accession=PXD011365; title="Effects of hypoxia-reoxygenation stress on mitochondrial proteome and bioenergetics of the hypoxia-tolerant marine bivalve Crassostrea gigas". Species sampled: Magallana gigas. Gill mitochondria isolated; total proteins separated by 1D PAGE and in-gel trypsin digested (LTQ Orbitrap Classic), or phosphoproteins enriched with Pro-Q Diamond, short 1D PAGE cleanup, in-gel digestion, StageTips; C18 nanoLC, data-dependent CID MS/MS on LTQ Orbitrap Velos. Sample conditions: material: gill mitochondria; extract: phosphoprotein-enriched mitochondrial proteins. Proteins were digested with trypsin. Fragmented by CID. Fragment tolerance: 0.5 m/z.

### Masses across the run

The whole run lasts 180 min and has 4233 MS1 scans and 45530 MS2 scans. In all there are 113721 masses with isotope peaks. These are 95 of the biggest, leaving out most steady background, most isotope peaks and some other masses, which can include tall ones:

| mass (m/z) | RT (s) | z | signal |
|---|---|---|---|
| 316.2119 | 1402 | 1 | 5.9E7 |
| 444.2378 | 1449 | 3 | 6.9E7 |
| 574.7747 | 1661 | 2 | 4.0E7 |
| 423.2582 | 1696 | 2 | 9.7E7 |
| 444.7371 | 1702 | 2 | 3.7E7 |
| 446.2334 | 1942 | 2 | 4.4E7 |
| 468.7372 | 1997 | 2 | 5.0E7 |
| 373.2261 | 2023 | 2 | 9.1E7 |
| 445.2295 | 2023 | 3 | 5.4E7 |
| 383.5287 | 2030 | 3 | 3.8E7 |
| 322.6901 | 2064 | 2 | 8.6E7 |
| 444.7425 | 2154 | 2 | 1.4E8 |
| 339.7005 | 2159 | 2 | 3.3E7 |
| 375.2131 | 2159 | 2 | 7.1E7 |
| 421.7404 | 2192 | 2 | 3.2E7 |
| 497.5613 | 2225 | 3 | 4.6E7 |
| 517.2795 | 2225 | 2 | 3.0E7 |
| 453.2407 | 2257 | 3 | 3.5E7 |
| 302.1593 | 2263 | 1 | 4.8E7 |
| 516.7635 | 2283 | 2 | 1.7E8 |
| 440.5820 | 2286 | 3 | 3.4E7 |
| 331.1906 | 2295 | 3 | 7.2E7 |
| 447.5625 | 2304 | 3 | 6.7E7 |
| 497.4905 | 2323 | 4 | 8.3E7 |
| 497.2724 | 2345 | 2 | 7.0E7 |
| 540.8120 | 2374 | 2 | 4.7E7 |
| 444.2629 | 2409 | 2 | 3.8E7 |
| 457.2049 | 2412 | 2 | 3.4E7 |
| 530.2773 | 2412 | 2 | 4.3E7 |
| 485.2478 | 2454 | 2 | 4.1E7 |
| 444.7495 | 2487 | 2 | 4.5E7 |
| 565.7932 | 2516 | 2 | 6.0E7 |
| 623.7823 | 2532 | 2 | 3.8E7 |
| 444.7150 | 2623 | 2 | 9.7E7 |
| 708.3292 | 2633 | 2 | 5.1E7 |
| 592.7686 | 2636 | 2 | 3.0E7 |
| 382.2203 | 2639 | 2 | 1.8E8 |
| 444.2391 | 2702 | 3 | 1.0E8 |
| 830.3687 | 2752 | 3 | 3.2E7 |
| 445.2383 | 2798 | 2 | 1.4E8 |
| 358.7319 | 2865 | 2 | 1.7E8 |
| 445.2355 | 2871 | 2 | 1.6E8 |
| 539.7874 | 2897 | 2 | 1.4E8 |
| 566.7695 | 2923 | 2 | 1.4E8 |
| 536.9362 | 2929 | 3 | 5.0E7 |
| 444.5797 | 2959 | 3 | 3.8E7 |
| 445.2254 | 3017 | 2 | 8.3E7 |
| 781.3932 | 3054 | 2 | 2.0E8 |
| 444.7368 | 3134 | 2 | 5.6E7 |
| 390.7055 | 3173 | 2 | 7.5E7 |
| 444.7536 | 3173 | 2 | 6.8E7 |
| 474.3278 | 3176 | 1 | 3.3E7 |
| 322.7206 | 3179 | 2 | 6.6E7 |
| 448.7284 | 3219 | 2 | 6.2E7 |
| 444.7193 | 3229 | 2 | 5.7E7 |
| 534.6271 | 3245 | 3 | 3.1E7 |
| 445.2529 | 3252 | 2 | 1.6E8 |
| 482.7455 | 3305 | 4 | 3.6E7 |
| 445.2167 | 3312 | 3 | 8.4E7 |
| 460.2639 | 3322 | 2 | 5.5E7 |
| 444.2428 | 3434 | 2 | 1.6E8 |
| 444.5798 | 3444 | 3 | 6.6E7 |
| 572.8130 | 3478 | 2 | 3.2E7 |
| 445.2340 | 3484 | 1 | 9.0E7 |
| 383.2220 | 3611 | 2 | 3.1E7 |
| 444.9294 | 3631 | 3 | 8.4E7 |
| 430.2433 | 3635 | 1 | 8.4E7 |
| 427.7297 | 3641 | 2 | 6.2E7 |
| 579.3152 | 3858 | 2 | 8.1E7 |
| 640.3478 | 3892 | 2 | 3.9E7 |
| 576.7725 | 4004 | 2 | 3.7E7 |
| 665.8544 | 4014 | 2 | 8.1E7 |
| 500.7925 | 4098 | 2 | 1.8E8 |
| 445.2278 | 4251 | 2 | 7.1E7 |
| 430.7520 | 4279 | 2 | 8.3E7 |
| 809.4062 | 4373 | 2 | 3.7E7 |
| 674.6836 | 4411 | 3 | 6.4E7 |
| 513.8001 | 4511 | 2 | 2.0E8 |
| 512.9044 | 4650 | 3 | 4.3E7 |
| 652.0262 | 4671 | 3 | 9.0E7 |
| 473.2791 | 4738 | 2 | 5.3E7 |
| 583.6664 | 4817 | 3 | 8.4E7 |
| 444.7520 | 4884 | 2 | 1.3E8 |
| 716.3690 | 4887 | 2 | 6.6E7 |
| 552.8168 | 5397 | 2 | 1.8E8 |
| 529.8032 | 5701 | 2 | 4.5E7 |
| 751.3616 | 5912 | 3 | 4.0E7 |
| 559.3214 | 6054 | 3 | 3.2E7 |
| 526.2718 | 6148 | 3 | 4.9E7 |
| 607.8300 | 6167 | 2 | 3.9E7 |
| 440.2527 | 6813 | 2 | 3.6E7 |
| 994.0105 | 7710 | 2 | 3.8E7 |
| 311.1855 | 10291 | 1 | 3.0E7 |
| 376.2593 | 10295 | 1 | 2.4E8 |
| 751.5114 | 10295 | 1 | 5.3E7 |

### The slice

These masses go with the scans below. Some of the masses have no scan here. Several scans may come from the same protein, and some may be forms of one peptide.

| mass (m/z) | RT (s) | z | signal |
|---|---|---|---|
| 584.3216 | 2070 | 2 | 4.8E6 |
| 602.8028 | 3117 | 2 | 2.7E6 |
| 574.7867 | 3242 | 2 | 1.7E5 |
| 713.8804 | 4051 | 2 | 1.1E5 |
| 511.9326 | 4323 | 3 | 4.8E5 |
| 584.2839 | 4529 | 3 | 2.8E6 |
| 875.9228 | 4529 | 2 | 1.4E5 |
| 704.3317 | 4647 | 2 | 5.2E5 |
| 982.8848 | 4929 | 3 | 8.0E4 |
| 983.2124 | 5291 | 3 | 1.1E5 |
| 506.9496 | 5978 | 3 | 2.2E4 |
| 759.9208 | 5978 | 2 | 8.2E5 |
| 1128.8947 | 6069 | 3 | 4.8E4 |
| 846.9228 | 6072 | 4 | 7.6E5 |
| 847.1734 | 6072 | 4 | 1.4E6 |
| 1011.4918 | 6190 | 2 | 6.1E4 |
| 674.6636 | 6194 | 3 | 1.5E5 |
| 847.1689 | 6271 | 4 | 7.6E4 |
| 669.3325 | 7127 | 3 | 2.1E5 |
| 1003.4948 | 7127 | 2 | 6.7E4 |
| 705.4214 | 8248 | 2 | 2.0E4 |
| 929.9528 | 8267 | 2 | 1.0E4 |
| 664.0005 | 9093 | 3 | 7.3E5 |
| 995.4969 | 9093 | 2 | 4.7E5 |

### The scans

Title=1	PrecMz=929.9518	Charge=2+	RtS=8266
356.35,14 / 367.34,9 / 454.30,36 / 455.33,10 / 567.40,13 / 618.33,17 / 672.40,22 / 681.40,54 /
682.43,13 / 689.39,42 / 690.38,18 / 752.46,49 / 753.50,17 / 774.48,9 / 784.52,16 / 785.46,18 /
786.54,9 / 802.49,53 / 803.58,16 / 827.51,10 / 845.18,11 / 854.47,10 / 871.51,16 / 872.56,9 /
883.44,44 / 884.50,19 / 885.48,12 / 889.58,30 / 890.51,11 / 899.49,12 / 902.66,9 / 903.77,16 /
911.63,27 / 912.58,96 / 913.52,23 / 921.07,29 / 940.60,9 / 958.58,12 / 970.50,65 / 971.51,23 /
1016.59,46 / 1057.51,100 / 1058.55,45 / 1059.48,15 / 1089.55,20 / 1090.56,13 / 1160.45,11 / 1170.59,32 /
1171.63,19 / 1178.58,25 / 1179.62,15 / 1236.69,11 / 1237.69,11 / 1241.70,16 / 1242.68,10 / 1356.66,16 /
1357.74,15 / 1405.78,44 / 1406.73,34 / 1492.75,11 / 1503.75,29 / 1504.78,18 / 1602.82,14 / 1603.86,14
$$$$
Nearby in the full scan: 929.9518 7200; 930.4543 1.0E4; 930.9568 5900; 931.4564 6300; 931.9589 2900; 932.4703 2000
Annotated peaks:
356.35 → b3
367.34 → y3
454.30 → y4
455.33 → y4+i
567.40 → y5
618.33 → b5
672.40 → b6-NH3
681.40 → y6
682.43 → y6+i
689.39 → b6
690.38 → b6+i
752.46 → y7
753.50 → y7+i
774.48 → a7
784.52 → b7-H2O
785.46 → b7-NH3
786.54 → b7-NH3+i
802.49 → b7
803.58 → b7+i
871.51 → b8-H2O
872.56 → b8-H2O+i
883.44 → y8
884.50 → y8+i
889.58 → b8
890.51 → b8+i
921.07 → precursor-H2O^2
958.58 → b9-H2O
970.50 → y9
971.51 → y9+i
1057.51 → y10
1058.55 → y10+i
1089.55 → b10-H2O
1170.59 → y11
1171.63 → y11+i
1178.58 → b11
1179.62 → b11+i
1241.70 → y12
1242.68 → y12+i
1356.66 → y13
1357.74 → y13+i
1405.78 → b13
1406.73 → b13+i
1492.75 → b14
1503.75 → y14
1504.78 → y14+i
1602.82 → y15
1603.86 → y15+i
Proposed sequence: [Carbamidomethyl]-AQVFDALSSMANISGYK, about even, 60%

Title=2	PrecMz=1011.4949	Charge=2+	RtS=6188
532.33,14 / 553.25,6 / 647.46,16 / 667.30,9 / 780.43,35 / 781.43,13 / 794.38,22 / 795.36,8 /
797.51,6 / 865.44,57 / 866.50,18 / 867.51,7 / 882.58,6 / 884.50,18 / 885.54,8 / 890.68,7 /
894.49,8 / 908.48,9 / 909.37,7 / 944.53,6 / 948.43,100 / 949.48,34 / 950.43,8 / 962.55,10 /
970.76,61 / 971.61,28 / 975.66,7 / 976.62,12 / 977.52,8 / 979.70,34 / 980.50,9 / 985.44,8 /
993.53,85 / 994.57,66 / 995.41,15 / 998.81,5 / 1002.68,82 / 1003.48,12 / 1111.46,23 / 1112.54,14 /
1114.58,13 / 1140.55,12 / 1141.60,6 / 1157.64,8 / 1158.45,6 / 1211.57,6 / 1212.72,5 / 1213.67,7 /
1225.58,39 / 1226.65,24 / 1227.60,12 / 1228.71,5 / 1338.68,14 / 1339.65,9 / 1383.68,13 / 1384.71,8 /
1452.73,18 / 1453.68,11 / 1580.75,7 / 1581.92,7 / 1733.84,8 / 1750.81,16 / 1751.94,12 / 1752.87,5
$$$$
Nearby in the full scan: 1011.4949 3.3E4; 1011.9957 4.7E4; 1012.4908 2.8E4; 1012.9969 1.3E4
Annotated peaks:
532.33 → y4
553.25 → b5-NH3
647.46 → y5
667.30 → b6-NH3
780.43 → b7-NH3
781.43 → b7-NH3+i
794.38 → y6
795.36 → y6+i
797.51 → b7
865.44 → y7
866.50 → y7+i
894.49 → b8-NH3
993.53 → b9-NH3
994.57 → b9-NH3+i
1002.68 → precursor-H2O^2
1111.46 → y9
1112.54 → y9+i
1140.55 → b10-NH3
1141.60 → b10-NH3+i
1157.64 → b10
1158.45 → b10+i
1211.57 → b11-NH3
1212.72 → b11-NH3+i
1225.58 → y10
1226.65 → y10+i
1228.71 → b11
1338.68 → y11
1339.65 → y11+i
1452.73 → y12
1453.68 → y12+i
1580.75 → y13
1581.92 → y13+i
1733.84 → b15-NH3
1750.81 → b15
1751.94 → b15+i
Proposed sequence: QLAEQNLNVFAM[Oxidation]DM[Oxidation]IPR, almost certain, 99%

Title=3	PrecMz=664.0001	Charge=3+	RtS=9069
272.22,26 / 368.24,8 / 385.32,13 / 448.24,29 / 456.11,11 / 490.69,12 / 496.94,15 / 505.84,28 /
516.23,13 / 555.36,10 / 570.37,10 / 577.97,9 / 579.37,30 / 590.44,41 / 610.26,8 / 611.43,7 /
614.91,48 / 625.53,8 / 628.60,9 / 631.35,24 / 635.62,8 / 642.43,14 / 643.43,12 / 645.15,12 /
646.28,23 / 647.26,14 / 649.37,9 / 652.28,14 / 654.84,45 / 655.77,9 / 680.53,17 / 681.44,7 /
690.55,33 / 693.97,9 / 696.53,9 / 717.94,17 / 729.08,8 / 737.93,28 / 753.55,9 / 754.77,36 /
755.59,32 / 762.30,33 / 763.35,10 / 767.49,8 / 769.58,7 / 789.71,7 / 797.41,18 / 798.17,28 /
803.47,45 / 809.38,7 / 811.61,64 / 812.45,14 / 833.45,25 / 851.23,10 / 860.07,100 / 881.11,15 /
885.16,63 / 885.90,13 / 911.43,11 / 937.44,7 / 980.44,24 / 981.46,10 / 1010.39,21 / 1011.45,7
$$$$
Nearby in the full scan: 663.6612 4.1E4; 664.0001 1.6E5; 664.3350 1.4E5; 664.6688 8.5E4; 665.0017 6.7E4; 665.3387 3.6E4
Against scan 2, the neutral mass is about 32.00 Da lighter. Recurring here: scan 2's b7. Moved by the same mass: that scan's y6 to 762.30, y7 to 833.45.
Annotated peaks:
272.22 → y2
368.24 → y3-NH3
385.32 → y3
490.69 → y8^2
496.94 → b9-H2O^2
505.84 → b9^2
516.23 → y4
570.37 → b5
579.37 → b10^2
614.91 → b11^2
631.35 → y5
680.53 → b12^2
729.08 → b13-H2O^2
737.93 → b13^2
762.30 → y6
763.35 → y6+i
797.41 → b7
803.47 → b14^2
833.45 → y7
860.07 → b15^2
911.43 → b8
980.44 → y8
981.46 → y8+i
1010.39 → b9
1011.45 → b9+i
Proposed sequence: QLAEQNLNVFAMDMIPR, highly likely, 90%

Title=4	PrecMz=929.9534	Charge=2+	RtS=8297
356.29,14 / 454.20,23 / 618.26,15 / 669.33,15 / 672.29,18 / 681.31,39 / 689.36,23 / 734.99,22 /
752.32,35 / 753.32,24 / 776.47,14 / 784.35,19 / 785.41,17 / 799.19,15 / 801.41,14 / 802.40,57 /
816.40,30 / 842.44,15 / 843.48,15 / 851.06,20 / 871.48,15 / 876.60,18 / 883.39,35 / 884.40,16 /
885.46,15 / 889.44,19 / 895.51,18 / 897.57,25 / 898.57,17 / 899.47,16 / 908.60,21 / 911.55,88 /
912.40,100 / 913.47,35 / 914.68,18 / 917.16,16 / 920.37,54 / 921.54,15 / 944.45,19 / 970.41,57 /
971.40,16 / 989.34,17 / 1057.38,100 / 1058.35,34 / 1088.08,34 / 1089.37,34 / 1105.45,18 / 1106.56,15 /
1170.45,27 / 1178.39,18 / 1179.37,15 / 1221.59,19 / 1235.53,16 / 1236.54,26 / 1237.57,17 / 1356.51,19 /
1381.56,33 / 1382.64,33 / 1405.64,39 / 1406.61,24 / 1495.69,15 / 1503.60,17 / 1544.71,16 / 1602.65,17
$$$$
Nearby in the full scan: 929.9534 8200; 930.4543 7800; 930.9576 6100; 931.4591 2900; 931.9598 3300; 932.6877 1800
Annotated peaks:
356.29 → b3
454.20 → y4
618.26 → b5
672.29 → b6-NH3
681.31 → y6
689.36 → b6
752.32 → y7
784.35 → b7-H2O
802.40 → b7
871.48 → b8-H2O
883.39 → y8
884.40 → y8+i
889.44 → b8
970.41 → y9
971.40 → y9+i
1057.38 → y10
1058.35 → y10+i
1089.37 → b10-H2O
1170.45 → y11
1178.39 → b11
1179.37 → b11+i
1356.51 → y13
1405.64 → b13
1406.61 → b13+i
1503.60 → y14
1602.65 → y15
Proposed sequence: [Carbamidomethyl]-AQVFDALSSMANISGYK, about even, 60%

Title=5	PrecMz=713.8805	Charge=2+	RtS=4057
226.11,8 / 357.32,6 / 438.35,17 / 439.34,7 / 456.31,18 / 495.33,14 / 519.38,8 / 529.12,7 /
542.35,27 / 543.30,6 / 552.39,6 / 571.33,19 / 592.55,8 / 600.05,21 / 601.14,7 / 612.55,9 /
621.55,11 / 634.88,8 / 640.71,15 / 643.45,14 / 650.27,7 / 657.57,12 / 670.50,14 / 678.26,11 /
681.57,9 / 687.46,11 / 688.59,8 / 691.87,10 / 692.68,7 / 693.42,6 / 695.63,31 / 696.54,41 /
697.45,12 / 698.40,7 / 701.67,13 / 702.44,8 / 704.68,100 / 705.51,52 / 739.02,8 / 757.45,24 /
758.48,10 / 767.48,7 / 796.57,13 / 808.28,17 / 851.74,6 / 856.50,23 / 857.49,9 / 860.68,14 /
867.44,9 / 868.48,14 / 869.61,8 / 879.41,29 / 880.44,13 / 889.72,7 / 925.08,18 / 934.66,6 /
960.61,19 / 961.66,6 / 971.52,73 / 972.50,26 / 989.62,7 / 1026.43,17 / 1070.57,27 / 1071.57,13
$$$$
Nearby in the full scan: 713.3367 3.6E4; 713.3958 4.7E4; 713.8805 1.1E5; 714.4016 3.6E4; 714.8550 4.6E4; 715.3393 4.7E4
Annotated peaks:
357.32 → b3
438.35 → b4-H2O
456.31 → b4
542.35 → y5
571.33 → b5
600.05 → y11^2
643.45 → y6
657.57 → y12^2
670.50 → b6
704.68 → precursor-H2O^2
757.45 → y7
758.48 → y7+i
767.48 → b7-NH3
856.50 → y8
857.49 → y8+i
867.44 → b8-H2O
868.48 → b8-NH3
869.61 → b8-NH3+i
971.52 → y9
972.50 → y9+i
1070.57 → y10
1071.57 → y10+i
Proposed sequence: [Acetyl]-ADKVDVNTPLNAK, almost certain, 99%

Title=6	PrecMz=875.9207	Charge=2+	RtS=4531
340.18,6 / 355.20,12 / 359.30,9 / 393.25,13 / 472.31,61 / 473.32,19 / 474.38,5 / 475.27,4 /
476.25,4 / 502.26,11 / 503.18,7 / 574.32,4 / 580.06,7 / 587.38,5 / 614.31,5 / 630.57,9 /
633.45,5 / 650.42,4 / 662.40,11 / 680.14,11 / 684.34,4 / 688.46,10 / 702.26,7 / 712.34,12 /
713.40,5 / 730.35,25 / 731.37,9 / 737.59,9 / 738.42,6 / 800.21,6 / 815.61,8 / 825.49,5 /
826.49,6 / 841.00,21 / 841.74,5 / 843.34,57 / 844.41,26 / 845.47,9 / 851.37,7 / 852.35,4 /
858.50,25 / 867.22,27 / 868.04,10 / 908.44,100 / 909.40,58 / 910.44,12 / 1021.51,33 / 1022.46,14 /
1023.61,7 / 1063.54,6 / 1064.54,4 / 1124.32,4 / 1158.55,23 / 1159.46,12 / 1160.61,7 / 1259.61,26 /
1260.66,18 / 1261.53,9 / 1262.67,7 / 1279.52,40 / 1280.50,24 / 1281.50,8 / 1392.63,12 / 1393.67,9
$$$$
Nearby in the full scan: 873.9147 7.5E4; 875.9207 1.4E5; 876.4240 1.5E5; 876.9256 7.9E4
Annotated peaks:
359.30 → y3
393.25 → b3
472.31 → y4
473.32 → y4+i
502.26 → y9-H2O^2
587.38 → y5
630.57 → y11^2
680.14 → y12^2
688.46 → y6
702.26 → a6
712.34 → b6-H2O
730.35 → b6
731.37 → b6+i
737.59 → y13^2
825.49 → b7-H2O
826.49 → b7-NH3
843.34 → b7
844.41 → b7+i
851.37 → y7
852.35 → y7+i
867.22 → precursor-H2O^2
908.44 → y8
909.40 → y8+i
1021.51 → y9
1022.46 → y9+i
1063.54 → b9
1064.54 → b9+i
1158.55 → y10
1159.46 → y10+i
1259.61 → y11
1260.66 → y11+i
1279.52 → b11
1280.50 → b11+i
1392.63 → b12
1393.67 → b12+i
Proposed sequence: YNDVTHIGYTDLPSR, almost certain, 99%

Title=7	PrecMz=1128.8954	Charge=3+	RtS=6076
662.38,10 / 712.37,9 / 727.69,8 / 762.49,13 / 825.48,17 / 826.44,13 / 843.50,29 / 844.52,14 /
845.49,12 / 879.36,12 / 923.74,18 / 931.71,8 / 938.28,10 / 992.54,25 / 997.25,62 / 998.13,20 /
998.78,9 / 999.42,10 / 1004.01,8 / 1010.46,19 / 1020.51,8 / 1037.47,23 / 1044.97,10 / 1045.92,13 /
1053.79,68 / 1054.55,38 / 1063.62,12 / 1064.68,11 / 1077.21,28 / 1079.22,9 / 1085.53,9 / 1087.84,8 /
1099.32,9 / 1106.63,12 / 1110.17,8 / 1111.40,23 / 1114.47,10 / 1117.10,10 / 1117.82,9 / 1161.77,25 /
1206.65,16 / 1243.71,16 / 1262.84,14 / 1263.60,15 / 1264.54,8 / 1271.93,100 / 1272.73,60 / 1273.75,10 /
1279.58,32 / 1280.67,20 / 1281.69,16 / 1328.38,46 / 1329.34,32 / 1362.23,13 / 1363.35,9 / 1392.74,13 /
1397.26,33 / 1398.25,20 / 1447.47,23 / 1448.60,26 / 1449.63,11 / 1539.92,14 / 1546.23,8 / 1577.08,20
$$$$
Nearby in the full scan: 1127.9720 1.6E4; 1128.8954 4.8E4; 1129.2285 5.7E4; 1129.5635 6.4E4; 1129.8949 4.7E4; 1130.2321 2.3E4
Relative to scan 6, this peptide measures about 1633.84 Da heavier. The peaks in common include scan 6's b7, b9, b11 and b12. Shifted by that mass, divided by the ion's charge: that scan's y11^2 to 1447.47 (y26^2 here).
Annotated peaks:
662.38 → y6
712.37 → b6-H2O
825.48 → y7
843.50 → b7
844.52 → b7+i
923.74 → b16^2
997.25 → y18^2
1053.79 → y19^2
1063.62 → b9
1111.40 → y20^2
1161.77 → y21^2
1271.93 → y23^2
1279.58 → b11
1328.38 → y24^2
1362.23 → b24^2
1392.74 → b12
1447.47 → y26^2
1539.92 → y14
1546.23 → y28-NH3^2
Proposed sequence: YNDVTHIGYTDLPSRLPTQSSTLYSNNISK, highly likely, 90%

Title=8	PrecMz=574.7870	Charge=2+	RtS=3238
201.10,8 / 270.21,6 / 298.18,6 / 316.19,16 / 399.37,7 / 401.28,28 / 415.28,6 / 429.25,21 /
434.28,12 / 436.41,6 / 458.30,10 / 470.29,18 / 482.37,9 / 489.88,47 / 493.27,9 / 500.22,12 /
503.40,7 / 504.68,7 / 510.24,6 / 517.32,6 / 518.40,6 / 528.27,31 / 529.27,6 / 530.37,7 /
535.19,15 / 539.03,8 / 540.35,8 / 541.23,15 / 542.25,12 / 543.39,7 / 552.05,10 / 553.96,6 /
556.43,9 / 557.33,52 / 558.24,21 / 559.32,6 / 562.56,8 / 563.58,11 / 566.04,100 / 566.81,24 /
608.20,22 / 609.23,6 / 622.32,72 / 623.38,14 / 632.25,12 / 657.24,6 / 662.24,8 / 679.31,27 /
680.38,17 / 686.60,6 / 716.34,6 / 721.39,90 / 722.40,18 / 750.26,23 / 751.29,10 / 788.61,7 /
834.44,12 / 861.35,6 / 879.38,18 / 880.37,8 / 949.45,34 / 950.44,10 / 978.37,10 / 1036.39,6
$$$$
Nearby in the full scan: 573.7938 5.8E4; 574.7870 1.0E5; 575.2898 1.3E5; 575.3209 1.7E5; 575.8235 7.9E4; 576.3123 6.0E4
Annotated peaks:
270.21 → b3
470.29 → b5
489.88 → y9^2
493.27 → y4
541.23 → b6
566.04 → precursor-H2O^2
608.20 → y5
609.23 → y5+i
662.24 → y6-NH3
679.31 → y6
750.26 → y7
751.29 → y7+i
861.35 → y8-H2O
879.38 → y8
880.37 → y8+i
978.37 → y9
Proposed sequence: AVVEAAN[Deamidated]NFGR, highly likely, 85%; AVVEAANN[Deamidated]FGR, less likely, 15%

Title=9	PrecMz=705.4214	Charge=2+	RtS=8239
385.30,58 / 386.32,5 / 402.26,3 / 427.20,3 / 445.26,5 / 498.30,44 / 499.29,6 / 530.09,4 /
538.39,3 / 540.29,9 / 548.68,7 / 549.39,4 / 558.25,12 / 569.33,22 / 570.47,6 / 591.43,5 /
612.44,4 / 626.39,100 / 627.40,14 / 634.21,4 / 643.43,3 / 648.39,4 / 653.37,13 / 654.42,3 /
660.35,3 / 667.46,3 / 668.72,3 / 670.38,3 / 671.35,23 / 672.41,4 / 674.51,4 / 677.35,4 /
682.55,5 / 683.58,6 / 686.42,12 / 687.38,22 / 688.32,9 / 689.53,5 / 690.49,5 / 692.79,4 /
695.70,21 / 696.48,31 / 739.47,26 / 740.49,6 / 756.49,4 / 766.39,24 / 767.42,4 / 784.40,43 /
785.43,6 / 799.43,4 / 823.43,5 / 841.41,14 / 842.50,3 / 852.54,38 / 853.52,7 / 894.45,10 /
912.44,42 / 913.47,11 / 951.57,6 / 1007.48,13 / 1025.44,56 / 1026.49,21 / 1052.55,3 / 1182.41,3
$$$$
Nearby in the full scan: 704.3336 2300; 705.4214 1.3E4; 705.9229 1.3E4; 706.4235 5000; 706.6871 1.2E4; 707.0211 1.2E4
Annotated peaks:
385.30 → y3
386.32 → y3+i
498.30 → y4
499.29 → y4+i
540.29 → b5-H2O
558.25 → b5
569.33 → y5
570.47 → y5+i
591.43 → y11^2
626.39 → y6
627.40 → y6+i
653.37 → b6-H2O
654.42 → b6-H2O+i
671.35 → b6
672.41 → b6+i
696.48 → precursor-H2O^2
739.47 → y7
740.49 → y7+i
766.39 → b7-H2O
767.42 → b7-H2O+i
784.40 → b7
785.43 → b7+i
823.43 → b8-H2O
841.41 → b8
842.50 → b8+i
852.54 → y8
853.52 → y8+i
894.45 → b9-H2O
912.44 → b9
913.47 → b9+i
951.57 → y9
1007.48 → b10-H2O
1025.44 → b10
1026.49 → b10+i
1052.55 → y10
Proposed sequence: IDETVLLGALPLR, almost certain, 99%

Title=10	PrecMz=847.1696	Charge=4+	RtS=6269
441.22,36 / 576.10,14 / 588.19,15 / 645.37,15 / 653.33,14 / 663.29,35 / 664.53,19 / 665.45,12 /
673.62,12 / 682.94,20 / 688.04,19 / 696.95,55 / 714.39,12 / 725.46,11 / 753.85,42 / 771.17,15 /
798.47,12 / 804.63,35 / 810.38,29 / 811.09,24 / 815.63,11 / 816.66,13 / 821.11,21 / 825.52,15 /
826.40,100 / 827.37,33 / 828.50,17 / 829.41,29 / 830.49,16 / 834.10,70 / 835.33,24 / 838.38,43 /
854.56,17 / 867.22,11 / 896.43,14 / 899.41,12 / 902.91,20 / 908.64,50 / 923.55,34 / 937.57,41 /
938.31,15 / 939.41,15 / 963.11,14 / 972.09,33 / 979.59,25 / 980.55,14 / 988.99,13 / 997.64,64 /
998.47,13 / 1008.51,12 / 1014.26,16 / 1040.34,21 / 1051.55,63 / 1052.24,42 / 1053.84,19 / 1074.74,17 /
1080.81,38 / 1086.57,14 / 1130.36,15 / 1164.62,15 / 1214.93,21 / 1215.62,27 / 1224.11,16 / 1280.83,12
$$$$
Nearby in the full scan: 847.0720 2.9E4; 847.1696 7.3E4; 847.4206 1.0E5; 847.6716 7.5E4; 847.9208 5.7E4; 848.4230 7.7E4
Annotated peaks:
576.10 → y5 or b5-NH3
645.37 → y6-H2O
663.29 → y6
696.95 → b12^2
753.85 → b20^3
816.66 → b22^3
826.40 → y7
867.22 → b15^2
908.64 → b24^3
923.55 → b16^2
937.57 → b25^3
939.41 → y8
963.11 → b17-H2O^2
972.09 → b17^2
997.64 → y18^2
1040.34 → y9
1051.55 → b28^3
1080.81 → b29^3
1086.57 → b19^2
1130.36 → b20^2
1164.62 → b10 or b21-H2O^2
1224.11 → b22^2
1280.83 → b23^2
Proposed sequence: YNDVTHIGYTDLPSRLPTQSSTLYSNN[Deamidated]ISK, about even, 50%; YNDVTHIGYTDLPSRLPTQSSTLYSN[Deamidated]NISK, about even, 45%

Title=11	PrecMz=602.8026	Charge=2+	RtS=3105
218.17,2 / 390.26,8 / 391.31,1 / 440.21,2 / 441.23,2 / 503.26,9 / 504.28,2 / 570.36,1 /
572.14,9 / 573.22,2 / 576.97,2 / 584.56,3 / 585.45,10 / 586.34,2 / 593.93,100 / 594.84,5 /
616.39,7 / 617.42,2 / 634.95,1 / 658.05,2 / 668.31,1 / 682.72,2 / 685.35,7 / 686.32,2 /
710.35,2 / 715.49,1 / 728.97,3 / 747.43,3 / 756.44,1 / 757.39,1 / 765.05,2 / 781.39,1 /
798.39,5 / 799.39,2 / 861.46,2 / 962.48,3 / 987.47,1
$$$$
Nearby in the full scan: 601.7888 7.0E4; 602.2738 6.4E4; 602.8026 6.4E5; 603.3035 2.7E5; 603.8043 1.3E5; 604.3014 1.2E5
Annotated peaks:
218.17 → y2
390.26 → y4
391.31 → y4+i
440.21 → b4-H2O
441.23 → b4-NH3
503.26 → y5
504.28 → y5+i
572.14 → b5-NH3
573.22 → b5-NH3+i
593.93 → precursor-H2O^2
616.39 → y6
617.42 → y6+i
685.35 → b6-NH3
686.32 → b6-NH3+i
747.43 → y7
798.39 → b7-NH3
799.39 → b7-NH3+i
962.48 → y9
987.47 → b9
Proposed sequence: QNTNMLLGDAK, almost certain, 99%

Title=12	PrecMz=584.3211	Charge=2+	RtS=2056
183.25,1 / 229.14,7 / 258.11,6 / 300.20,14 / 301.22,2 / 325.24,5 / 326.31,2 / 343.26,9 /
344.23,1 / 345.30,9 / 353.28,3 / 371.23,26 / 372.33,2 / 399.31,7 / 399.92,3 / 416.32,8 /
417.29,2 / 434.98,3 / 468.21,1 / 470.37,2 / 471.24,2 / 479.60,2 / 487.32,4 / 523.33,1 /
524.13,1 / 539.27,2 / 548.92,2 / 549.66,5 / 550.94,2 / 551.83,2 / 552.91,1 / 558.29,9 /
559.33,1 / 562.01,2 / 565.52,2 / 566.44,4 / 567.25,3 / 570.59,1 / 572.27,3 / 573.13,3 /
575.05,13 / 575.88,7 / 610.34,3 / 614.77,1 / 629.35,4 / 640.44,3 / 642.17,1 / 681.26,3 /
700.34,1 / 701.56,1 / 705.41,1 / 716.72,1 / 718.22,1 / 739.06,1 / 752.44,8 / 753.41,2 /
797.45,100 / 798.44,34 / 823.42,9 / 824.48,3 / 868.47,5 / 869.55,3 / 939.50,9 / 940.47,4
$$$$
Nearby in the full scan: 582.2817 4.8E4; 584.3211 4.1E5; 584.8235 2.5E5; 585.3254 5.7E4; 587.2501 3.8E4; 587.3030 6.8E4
Annotated peaks:
229.14 → b2
300.20 → b3
343.26 → a4
345.30 → y3
353.28 → b4-H2O
371.23 → b4
372.33 → b4+i
416.32 → y4
417.29 → y4+i
487.32 → y5
539.27 → b6
558.29 → y6
559.33 → y6+i
575.05 → precursor-H2O^2
610.34 → b7
629.35 → y7
681.26 → b8
752.44 → b9
753.41 → b9+i
797.45 → y9
798.44 → y9+i
823.42 → b10
824.48 → b10+i
868.47 → y10
869.55 → y10+i
939.50 → y11
940.47 → y11+i
Proposed sequence: LDAAPAAAAAPTK, almost certain, 99%

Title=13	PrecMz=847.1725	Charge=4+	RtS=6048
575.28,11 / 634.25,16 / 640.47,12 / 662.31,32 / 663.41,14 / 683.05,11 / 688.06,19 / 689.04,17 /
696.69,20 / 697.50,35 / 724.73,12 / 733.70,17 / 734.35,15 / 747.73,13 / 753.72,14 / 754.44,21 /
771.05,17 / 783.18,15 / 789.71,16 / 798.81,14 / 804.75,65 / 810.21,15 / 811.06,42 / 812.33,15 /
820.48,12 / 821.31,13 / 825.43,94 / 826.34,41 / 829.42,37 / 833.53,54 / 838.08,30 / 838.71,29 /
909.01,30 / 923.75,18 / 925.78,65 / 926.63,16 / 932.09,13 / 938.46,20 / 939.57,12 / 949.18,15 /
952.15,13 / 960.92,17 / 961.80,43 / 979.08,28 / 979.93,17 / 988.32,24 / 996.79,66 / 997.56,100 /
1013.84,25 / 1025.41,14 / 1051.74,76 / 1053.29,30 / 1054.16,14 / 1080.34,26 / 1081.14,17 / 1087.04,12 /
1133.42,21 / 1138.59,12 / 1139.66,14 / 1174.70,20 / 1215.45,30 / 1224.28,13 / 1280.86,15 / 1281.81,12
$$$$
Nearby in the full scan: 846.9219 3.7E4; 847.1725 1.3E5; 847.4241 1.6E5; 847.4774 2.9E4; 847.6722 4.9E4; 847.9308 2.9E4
Annotated peaks:
575.28 → y5
640.47 → b11^2
662.31 → y6
663.41 → y6+i
825.43 → y7
826.34 → y7+i
829.42 → y22^3
923.75 → b16^2
938.46 → y8
939.57 → y8+i
996.79 → y18^2
1224.28 → b22^2
1280.86 → b23^2
Proposed sequence: YNDVTHIGYTDLPSRLPTQSSTLYSNNISK isolated at M+1, about even, 40%; YNDVTHIGYTDLPSRLPTQ[Deamidated]SSTLYSNNISK, less likely, 30%; YNDVTHIGYTDLPSRLPTQSSTLYSNN[Deamidated]ISK, less likely, 5%; YNDVTHIGYTDLPSRLPTQSSTLYSN[Deamidated]NISK, less likely, 5%

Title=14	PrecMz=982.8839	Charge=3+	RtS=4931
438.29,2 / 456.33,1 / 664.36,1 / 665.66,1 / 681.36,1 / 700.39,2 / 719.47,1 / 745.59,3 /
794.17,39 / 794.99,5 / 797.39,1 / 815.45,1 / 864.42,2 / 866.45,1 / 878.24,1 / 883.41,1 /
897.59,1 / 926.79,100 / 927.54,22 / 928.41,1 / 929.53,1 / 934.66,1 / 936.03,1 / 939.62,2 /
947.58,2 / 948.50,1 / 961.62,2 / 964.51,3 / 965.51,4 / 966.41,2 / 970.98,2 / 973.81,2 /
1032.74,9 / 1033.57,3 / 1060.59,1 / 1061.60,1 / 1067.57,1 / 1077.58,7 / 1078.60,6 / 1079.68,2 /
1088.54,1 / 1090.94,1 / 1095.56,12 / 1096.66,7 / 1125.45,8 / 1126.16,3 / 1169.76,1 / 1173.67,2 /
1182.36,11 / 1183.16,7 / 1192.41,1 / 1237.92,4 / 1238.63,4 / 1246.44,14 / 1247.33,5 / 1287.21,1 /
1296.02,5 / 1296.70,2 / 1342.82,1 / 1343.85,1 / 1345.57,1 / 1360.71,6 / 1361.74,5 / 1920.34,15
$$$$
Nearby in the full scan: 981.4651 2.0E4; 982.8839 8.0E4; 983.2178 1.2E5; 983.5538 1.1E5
Annotated peaks:
700.39 → y8
745.59 → y16^2
794.17 → y17^2
864.42 → y27^3
926.79 → y20^2
939.62 → y11
964.51 → b10-H2O
965.51 → b10-NH3
966.41 → b10-NH3+i
1032.74 → y22^2
1077.58 → b11-H2O
1095.56 → b11
1125.45 → y24^2
1182.36 → y25^2
1246.44 → y26^2
1296.02 → y27^2
1360.71 → b14
1361.74 → b14+i
Proposed sequence: GSIVVQNGQVLPPAPPPKLDAAPAAAAAPTK, highly likely, 90%

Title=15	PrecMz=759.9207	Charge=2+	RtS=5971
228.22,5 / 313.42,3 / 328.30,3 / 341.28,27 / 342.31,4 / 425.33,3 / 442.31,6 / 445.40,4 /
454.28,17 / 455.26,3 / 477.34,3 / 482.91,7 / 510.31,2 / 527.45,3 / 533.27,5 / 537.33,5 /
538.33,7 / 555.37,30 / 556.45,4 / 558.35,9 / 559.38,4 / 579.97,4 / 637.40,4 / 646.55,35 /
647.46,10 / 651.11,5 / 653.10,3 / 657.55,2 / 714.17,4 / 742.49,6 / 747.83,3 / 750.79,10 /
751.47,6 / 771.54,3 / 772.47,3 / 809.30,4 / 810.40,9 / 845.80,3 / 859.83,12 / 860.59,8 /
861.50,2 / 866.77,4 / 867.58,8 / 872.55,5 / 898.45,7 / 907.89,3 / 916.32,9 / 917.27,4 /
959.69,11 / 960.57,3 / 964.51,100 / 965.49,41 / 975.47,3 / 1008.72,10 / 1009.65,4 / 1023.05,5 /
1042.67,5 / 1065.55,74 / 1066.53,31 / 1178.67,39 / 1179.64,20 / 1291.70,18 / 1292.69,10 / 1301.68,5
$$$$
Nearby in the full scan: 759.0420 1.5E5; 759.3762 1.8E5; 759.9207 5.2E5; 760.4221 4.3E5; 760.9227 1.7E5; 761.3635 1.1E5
Annotated peaks:
228.22 → b2
341.28 → b3
454.28 → b4
455.26 → b4+i
477.34 → y4
482.91 → y9^2
527.45 → a5
533.27 → y10^2
537.33 → b5-H2O
538.33 → b5-NH3
555.37 → b5
556.45 → b5+i
646.55 → y12^2
750.79 → precursor-H2O^2
810.40 → y7
867.58 → y8
872.55 → b8
964.51 → y9
965.49 → y9+i
1042.67 → b10
1065.55 → y10
1066.53 → y10+i
1178.67 → y11
1179.64 → y11+i
1291.70 → y12
1292.69 → y12+i
1301.68 → b12
Proposed sequence: NIIITPGYGLC[Carbamidomethyl]VAK, almost certain, 99%

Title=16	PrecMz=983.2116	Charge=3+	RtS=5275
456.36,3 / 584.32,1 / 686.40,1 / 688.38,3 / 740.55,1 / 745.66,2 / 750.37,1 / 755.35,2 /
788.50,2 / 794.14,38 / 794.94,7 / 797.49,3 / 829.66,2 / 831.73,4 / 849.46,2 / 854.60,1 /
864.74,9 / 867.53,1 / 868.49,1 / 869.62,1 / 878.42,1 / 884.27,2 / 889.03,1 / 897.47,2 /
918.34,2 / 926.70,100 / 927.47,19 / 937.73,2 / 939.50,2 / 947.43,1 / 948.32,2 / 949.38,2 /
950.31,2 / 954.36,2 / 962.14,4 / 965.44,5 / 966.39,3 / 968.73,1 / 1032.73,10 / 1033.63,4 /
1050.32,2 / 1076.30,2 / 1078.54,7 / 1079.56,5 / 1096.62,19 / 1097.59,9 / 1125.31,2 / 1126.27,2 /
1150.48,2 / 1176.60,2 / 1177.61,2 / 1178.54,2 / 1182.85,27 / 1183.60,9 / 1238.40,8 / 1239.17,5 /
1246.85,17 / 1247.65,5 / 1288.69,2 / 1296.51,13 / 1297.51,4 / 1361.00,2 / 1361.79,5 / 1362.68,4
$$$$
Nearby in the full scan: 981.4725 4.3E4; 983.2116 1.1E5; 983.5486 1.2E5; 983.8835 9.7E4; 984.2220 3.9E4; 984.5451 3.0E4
Compared with scan 14, this peptide measures about 0.98 Da heavier. Recurring here: that scan's y11, y17^2, y20^2, y22^2, y25^2, y26^2, y27^2 and y27^3.
Annotated peaks:
456.36 → b5
794.14 → y17^2
797.49 → y9
831.73 → y26^3
864.74 → y27^3
926.70 → y20^2
939.50 → y11
965.44 → b10-H2O
966.39 → b10-H2O+i
1032.73 → y22^2
1078.54 → b11-H2O
1096.62 → b11 or y23^2
1176.60 → b12-NH3
1177.61 → b12-NH3+i
1182.85 → y25^2
1246.85 → y26^2
1296.51 → y27^2
1361.79 → b14
1362.68 → b14+i
Proposed sequence: GSIVVQN[Deamidated]GQVLPPAPPPKLDAAPAAAAAPTK, more likely than not, 80%; GSIVVQNGQ[Deamidated]VLPPAPPPKLDAAPAAAAAPTK, less likely, 10%

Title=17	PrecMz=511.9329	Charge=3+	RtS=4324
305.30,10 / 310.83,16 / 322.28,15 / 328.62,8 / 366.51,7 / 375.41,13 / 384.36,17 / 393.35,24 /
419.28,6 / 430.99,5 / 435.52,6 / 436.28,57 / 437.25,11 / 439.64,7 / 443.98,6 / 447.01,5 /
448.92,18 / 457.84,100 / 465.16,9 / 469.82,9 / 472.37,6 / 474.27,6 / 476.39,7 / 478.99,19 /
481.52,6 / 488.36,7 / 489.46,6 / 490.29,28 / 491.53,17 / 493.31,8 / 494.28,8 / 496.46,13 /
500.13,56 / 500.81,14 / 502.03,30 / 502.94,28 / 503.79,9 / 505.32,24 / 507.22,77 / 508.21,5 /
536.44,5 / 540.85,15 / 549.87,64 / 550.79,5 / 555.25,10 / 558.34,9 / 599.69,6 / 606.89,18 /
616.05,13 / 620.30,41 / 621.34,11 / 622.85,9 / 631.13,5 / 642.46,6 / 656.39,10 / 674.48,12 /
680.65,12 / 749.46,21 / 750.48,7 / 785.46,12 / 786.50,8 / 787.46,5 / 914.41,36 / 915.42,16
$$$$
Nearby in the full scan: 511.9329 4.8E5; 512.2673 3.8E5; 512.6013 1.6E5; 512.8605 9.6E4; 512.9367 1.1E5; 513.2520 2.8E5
Annotated peaks:
310.83 → y5^2
322.28 → y2
328.62 → b6^2
375.41 → y6^2
384.36 → b7-H2O^2
393.35 → b7^2
419.28 → y3-NH3
436.28 → y3
437.25 → y3+i
439.64 → y7^2
448.92 → b8-H2O^2
457.84 → b8^2
490.29 → y8^2 or y4-NH3
507.22 → y4
508.21 → y4+i
540.85 → b10-H2O^2
549.87 → b10^2
555.25 → b5
606.89 → b11^2
620.30 → y5
621.34 → y5+i
656.39 → b6
680.65 → b12^2
749.46 → y6
750.48 → y6+i
785.46 → b7
786.50 → b7+i
914.41 → b8
915.42 → b8+i
Proposed sequence: VRAPMTEEIANFR, almost certain, 99%

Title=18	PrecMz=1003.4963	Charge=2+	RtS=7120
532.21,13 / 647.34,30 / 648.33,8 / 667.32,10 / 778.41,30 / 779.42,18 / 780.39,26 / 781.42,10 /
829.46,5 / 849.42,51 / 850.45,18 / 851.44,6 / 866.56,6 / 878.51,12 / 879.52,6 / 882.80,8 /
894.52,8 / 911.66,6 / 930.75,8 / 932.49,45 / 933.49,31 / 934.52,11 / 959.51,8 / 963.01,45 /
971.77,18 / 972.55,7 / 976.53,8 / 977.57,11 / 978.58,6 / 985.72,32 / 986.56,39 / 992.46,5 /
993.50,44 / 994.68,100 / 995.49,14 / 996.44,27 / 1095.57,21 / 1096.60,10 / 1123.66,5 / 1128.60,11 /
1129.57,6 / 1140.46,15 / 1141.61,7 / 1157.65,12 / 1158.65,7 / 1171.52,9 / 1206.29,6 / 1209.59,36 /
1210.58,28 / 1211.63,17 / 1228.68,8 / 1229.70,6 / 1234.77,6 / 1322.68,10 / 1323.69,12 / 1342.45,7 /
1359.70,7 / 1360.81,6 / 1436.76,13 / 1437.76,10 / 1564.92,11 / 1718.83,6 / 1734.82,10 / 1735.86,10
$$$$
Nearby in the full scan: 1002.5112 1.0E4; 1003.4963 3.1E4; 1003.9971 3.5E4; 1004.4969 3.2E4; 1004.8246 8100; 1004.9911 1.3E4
Against scan 2, the neutral mass is about 16.00 Da lighter. Recurring here: that scan's b10, b11, y4 and y5. Shifted by that mass: scan 2's b15 to 1734.82, y6 to 778.41, y7 to 849.42, y9 to 1095.57, y10 to 1209.59.
Annotated peaks:
532.21 → y4
647.34 → y5
648.33 → y5+i
667.32 → b6-NH3
778.41 → y6
780.39 → b7-NH3
781.42 → b7-NH3+i
849.42 → y7
850.45 → y7+i
882.80 → y15^2
894.52 → b8-NH3
911.66 → b8
992.46 → b9-H2O
993.50 → b9-NH3
994.68 → precursor-H2O^2
996.44 → y8
1095.57 → y9
1096.60 → y9+i
1157.65 → b10
1158.65 → b10+i
1209.59 → y10
1210.58 → y10+i
1228.68 → b11
1229.70 → b11+i
1322.68 → y11
1359.70 → b12
1360.81 → b12+i
1436.76 → y12
1437.76 → y12+i
1564.92 → y13
1734.82 → b15
1735.86 → b15+i
Proposed sequence: QLAEQNLNVFAMDM[Oxidation]IPR, almost certain, 99%

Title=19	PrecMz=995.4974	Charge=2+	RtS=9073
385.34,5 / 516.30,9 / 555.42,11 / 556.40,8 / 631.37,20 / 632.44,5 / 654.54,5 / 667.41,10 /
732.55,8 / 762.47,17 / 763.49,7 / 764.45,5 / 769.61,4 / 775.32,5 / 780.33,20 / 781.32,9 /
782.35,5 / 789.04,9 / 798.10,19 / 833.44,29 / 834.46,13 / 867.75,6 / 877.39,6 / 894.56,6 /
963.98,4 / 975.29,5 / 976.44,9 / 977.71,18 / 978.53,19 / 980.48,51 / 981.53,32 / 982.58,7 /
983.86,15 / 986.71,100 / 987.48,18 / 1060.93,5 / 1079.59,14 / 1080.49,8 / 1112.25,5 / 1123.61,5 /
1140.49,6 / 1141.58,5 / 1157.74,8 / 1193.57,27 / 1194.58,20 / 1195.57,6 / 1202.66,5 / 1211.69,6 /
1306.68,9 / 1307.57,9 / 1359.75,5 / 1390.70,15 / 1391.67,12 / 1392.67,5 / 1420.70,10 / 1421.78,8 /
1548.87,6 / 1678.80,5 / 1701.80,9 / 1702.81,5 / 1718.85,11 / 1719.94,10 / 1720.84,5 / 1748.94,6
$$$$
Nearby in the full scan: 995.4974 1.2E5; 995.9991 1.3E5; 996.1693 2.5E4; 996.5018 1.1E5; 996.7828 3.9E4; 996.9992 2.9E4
The same neutral mass as scan 3, in a different charge state and at about the same time. Shared peaks include that scan's y3, y4, y5, y6, y7 and y8.
Annotated peaks:
385.34 → y3
516.30 → y4
631.37 → y5
632.44 → y5+i
667.41 → b6-NH3
762.47 → y6
763.49 → y6+i
780.33 → b7-NH3
781.32 → b7-NH3+i
833.44 → y7
834.46 → y7+i
894.56 → b8-NH3
980.48 → y8
981.53 → y8+i
986.71 → precursor-H2O^2
1079.59 → y9
1080.49 → y9+i
1140.49 → b10-NH3
1141.58 → b10-NH3+i
1157.74 → b10
1193.57 → y10
1194.58 → y10+i
1211.69 → b11-NH3
1306.68 → y11
1359.75 → b12
1420.70 → y12
1421.78 → y12+i
1548.87 → y13
1701.80 → b15-NH3
1702.81 → b15-NH3+i
1718.85 → b15
1719.94 → b15+i
1748.94 → y15
Proposed sequence: QLAEQNLNVFAMDMIPR, almost certain, 99%

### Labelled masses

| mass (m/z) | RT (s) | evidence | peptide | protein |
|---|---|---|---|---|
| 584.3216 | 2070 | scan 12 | LDAAPAAAAAPTK | NAD(P) transhydrogenase, mitochondrial (K1QU53) |
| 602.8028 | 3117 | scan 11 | QNTNMLLGDAK | NAD(P) transhydrogenase, mitochondrial (K1QU53) |
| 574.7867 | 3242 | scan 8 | AVVEAAN[Deamidated]NFGR (site uncertain) | NAD(P) transhydrogenase, mitochondrial (K1QU53) |
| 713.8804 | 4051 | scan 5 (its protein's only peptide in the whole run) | [Acetyl]-ADKVDVNTPLNAK | Glycosyl hydrolase family 13 catalytic domain-containing protein (A0A8W8I6P1) (rests on one peptide) |
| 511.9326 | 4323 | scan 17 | VRAPMTEEIANFR | NAD(P) transhydrogenase, mitochondrial (K1QU53) |
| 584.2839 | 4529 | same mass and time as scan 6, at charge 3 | YNDVTHIGYTDLPSR | NAD(P) transhydrogenase, mitochondrial (K1QU53) |
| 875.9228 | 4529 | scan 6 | YNDVTHIGYTDLPSR | NAD(P) transhydrogenase, mitochondrial (K1QU53) |
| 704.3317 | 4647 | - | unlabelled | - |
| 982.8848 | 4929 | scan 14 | GSIVVQNGQVLPPAPPPKLDAAPAAAAAPTK | NAD(P) transhydrogenase, mitochondrial (K1QU53) |
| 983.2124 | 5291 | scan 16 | GSIVVQN[Deamidated]GQVLPPAPPPKLDAAPAAAAAPTK (site uncertain) | NAD(P) transhydrogenase, mitochondrial (K1QU53) |
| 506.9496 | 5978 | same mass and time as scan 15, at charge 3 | NIIITPGYGLC[Carbamidomethyl]VAK | NAD(P) transhydrogenase, mitochondrial (K1QU53) |
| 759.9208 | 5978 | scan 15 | NIIITPGYGLC[Carbamidomethyl]VAK | NAD(P) transhydrogenase, mitochondrial (K1QU53) |
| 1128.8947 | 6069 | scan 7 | YNDVTHIGYTDLPSRLPTQSSTLYSNNISK | NAD(P) transhydrogenase, mitochondrial (K1QU53) |
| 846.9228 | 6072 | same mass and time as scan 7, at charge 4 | YNDVTHIGYTDLPSRLPTQSSTLYSNNISK | NAD(P) transhydrogenase, mitochondrial (K1QU53) |
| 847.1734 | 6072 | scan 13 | YNDVTHIGYTDLPSRLPTQSSTLYSNNISK isolated at M+1 (only a guess) | NAD(P) transhydrogenase, mitochondrial (K1QU53), if the peptide is right |
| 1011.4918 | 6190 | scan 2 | QLAEQNLNVFAM[Oxidation]DM[Oxidation]IPR | NAD(P) transhydrogenase, mitochondrial (K1QU53) |
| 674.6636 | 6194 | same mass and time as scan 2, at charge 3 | QLAEQNLNVFAM[Oxidation]DM[Oxidation]IPR | NAD(P) transhydrogenase, mitochondrial (K1QU53) |
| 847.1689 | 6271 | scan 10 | YNDVTHIGYTDLPSRLPTQSSTLYSNN[Deamidated]ISK (site uncertain) | NAD(P) transhydrogenase, mitochondrial (K1QU53) |
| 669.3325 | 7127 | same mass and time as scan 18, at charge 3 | QLAEQNLNVFAMDM[Oxidation]IPR | NAD(P) transhydrogenase, mitochondrial (K1QU53) |
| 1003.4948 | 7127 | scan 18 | QLAEQNLNVFAMDM[Oxidation]IPR | NAD(P) transhydrogenase, mitochondrial (K1QU53) |
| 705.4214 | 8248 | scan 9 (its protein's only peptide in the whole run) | IDETVLLGALPLR | Phosphatidylglycerophosphatase and protein-tyrosine phosphatase 1 (A0A8W8KYJ1) (rests on one peptide) |
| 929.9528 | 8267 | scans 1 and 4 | [Carbamidomethyl]-AQVFDALSSMANISGYK (uncertain) | NAD(P) transhydrogenase, mitochondrial (K1QU53), if the peptide is right |
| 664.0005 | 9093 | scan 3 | QLAEQNLNVFAMDMIPR | NAD(P) transhydrogenase, mitochondrial (K1QU53) |
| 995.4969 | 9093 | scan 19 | QLAEQNLNVFAMDMIPR | NAD(P) transhydrogenase, mitochondrial (K1QU53) |

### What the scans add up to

- Scans 2, 3, 6, 7, 8, 10, 11, 12, 14, 15, 16, 17, 18 and 19: 9 peptides of NAD(P) transhydrogenase, mitochondrial (CGI_10012611, K1QU53, Magallana gigas). These scans cover residues 124-136, 156-172, 193-203, 558-587, 609-639, 1108-1121 and 1242-1252 of its 1269 residues. Scans 1, 4 and 13 may belong here too.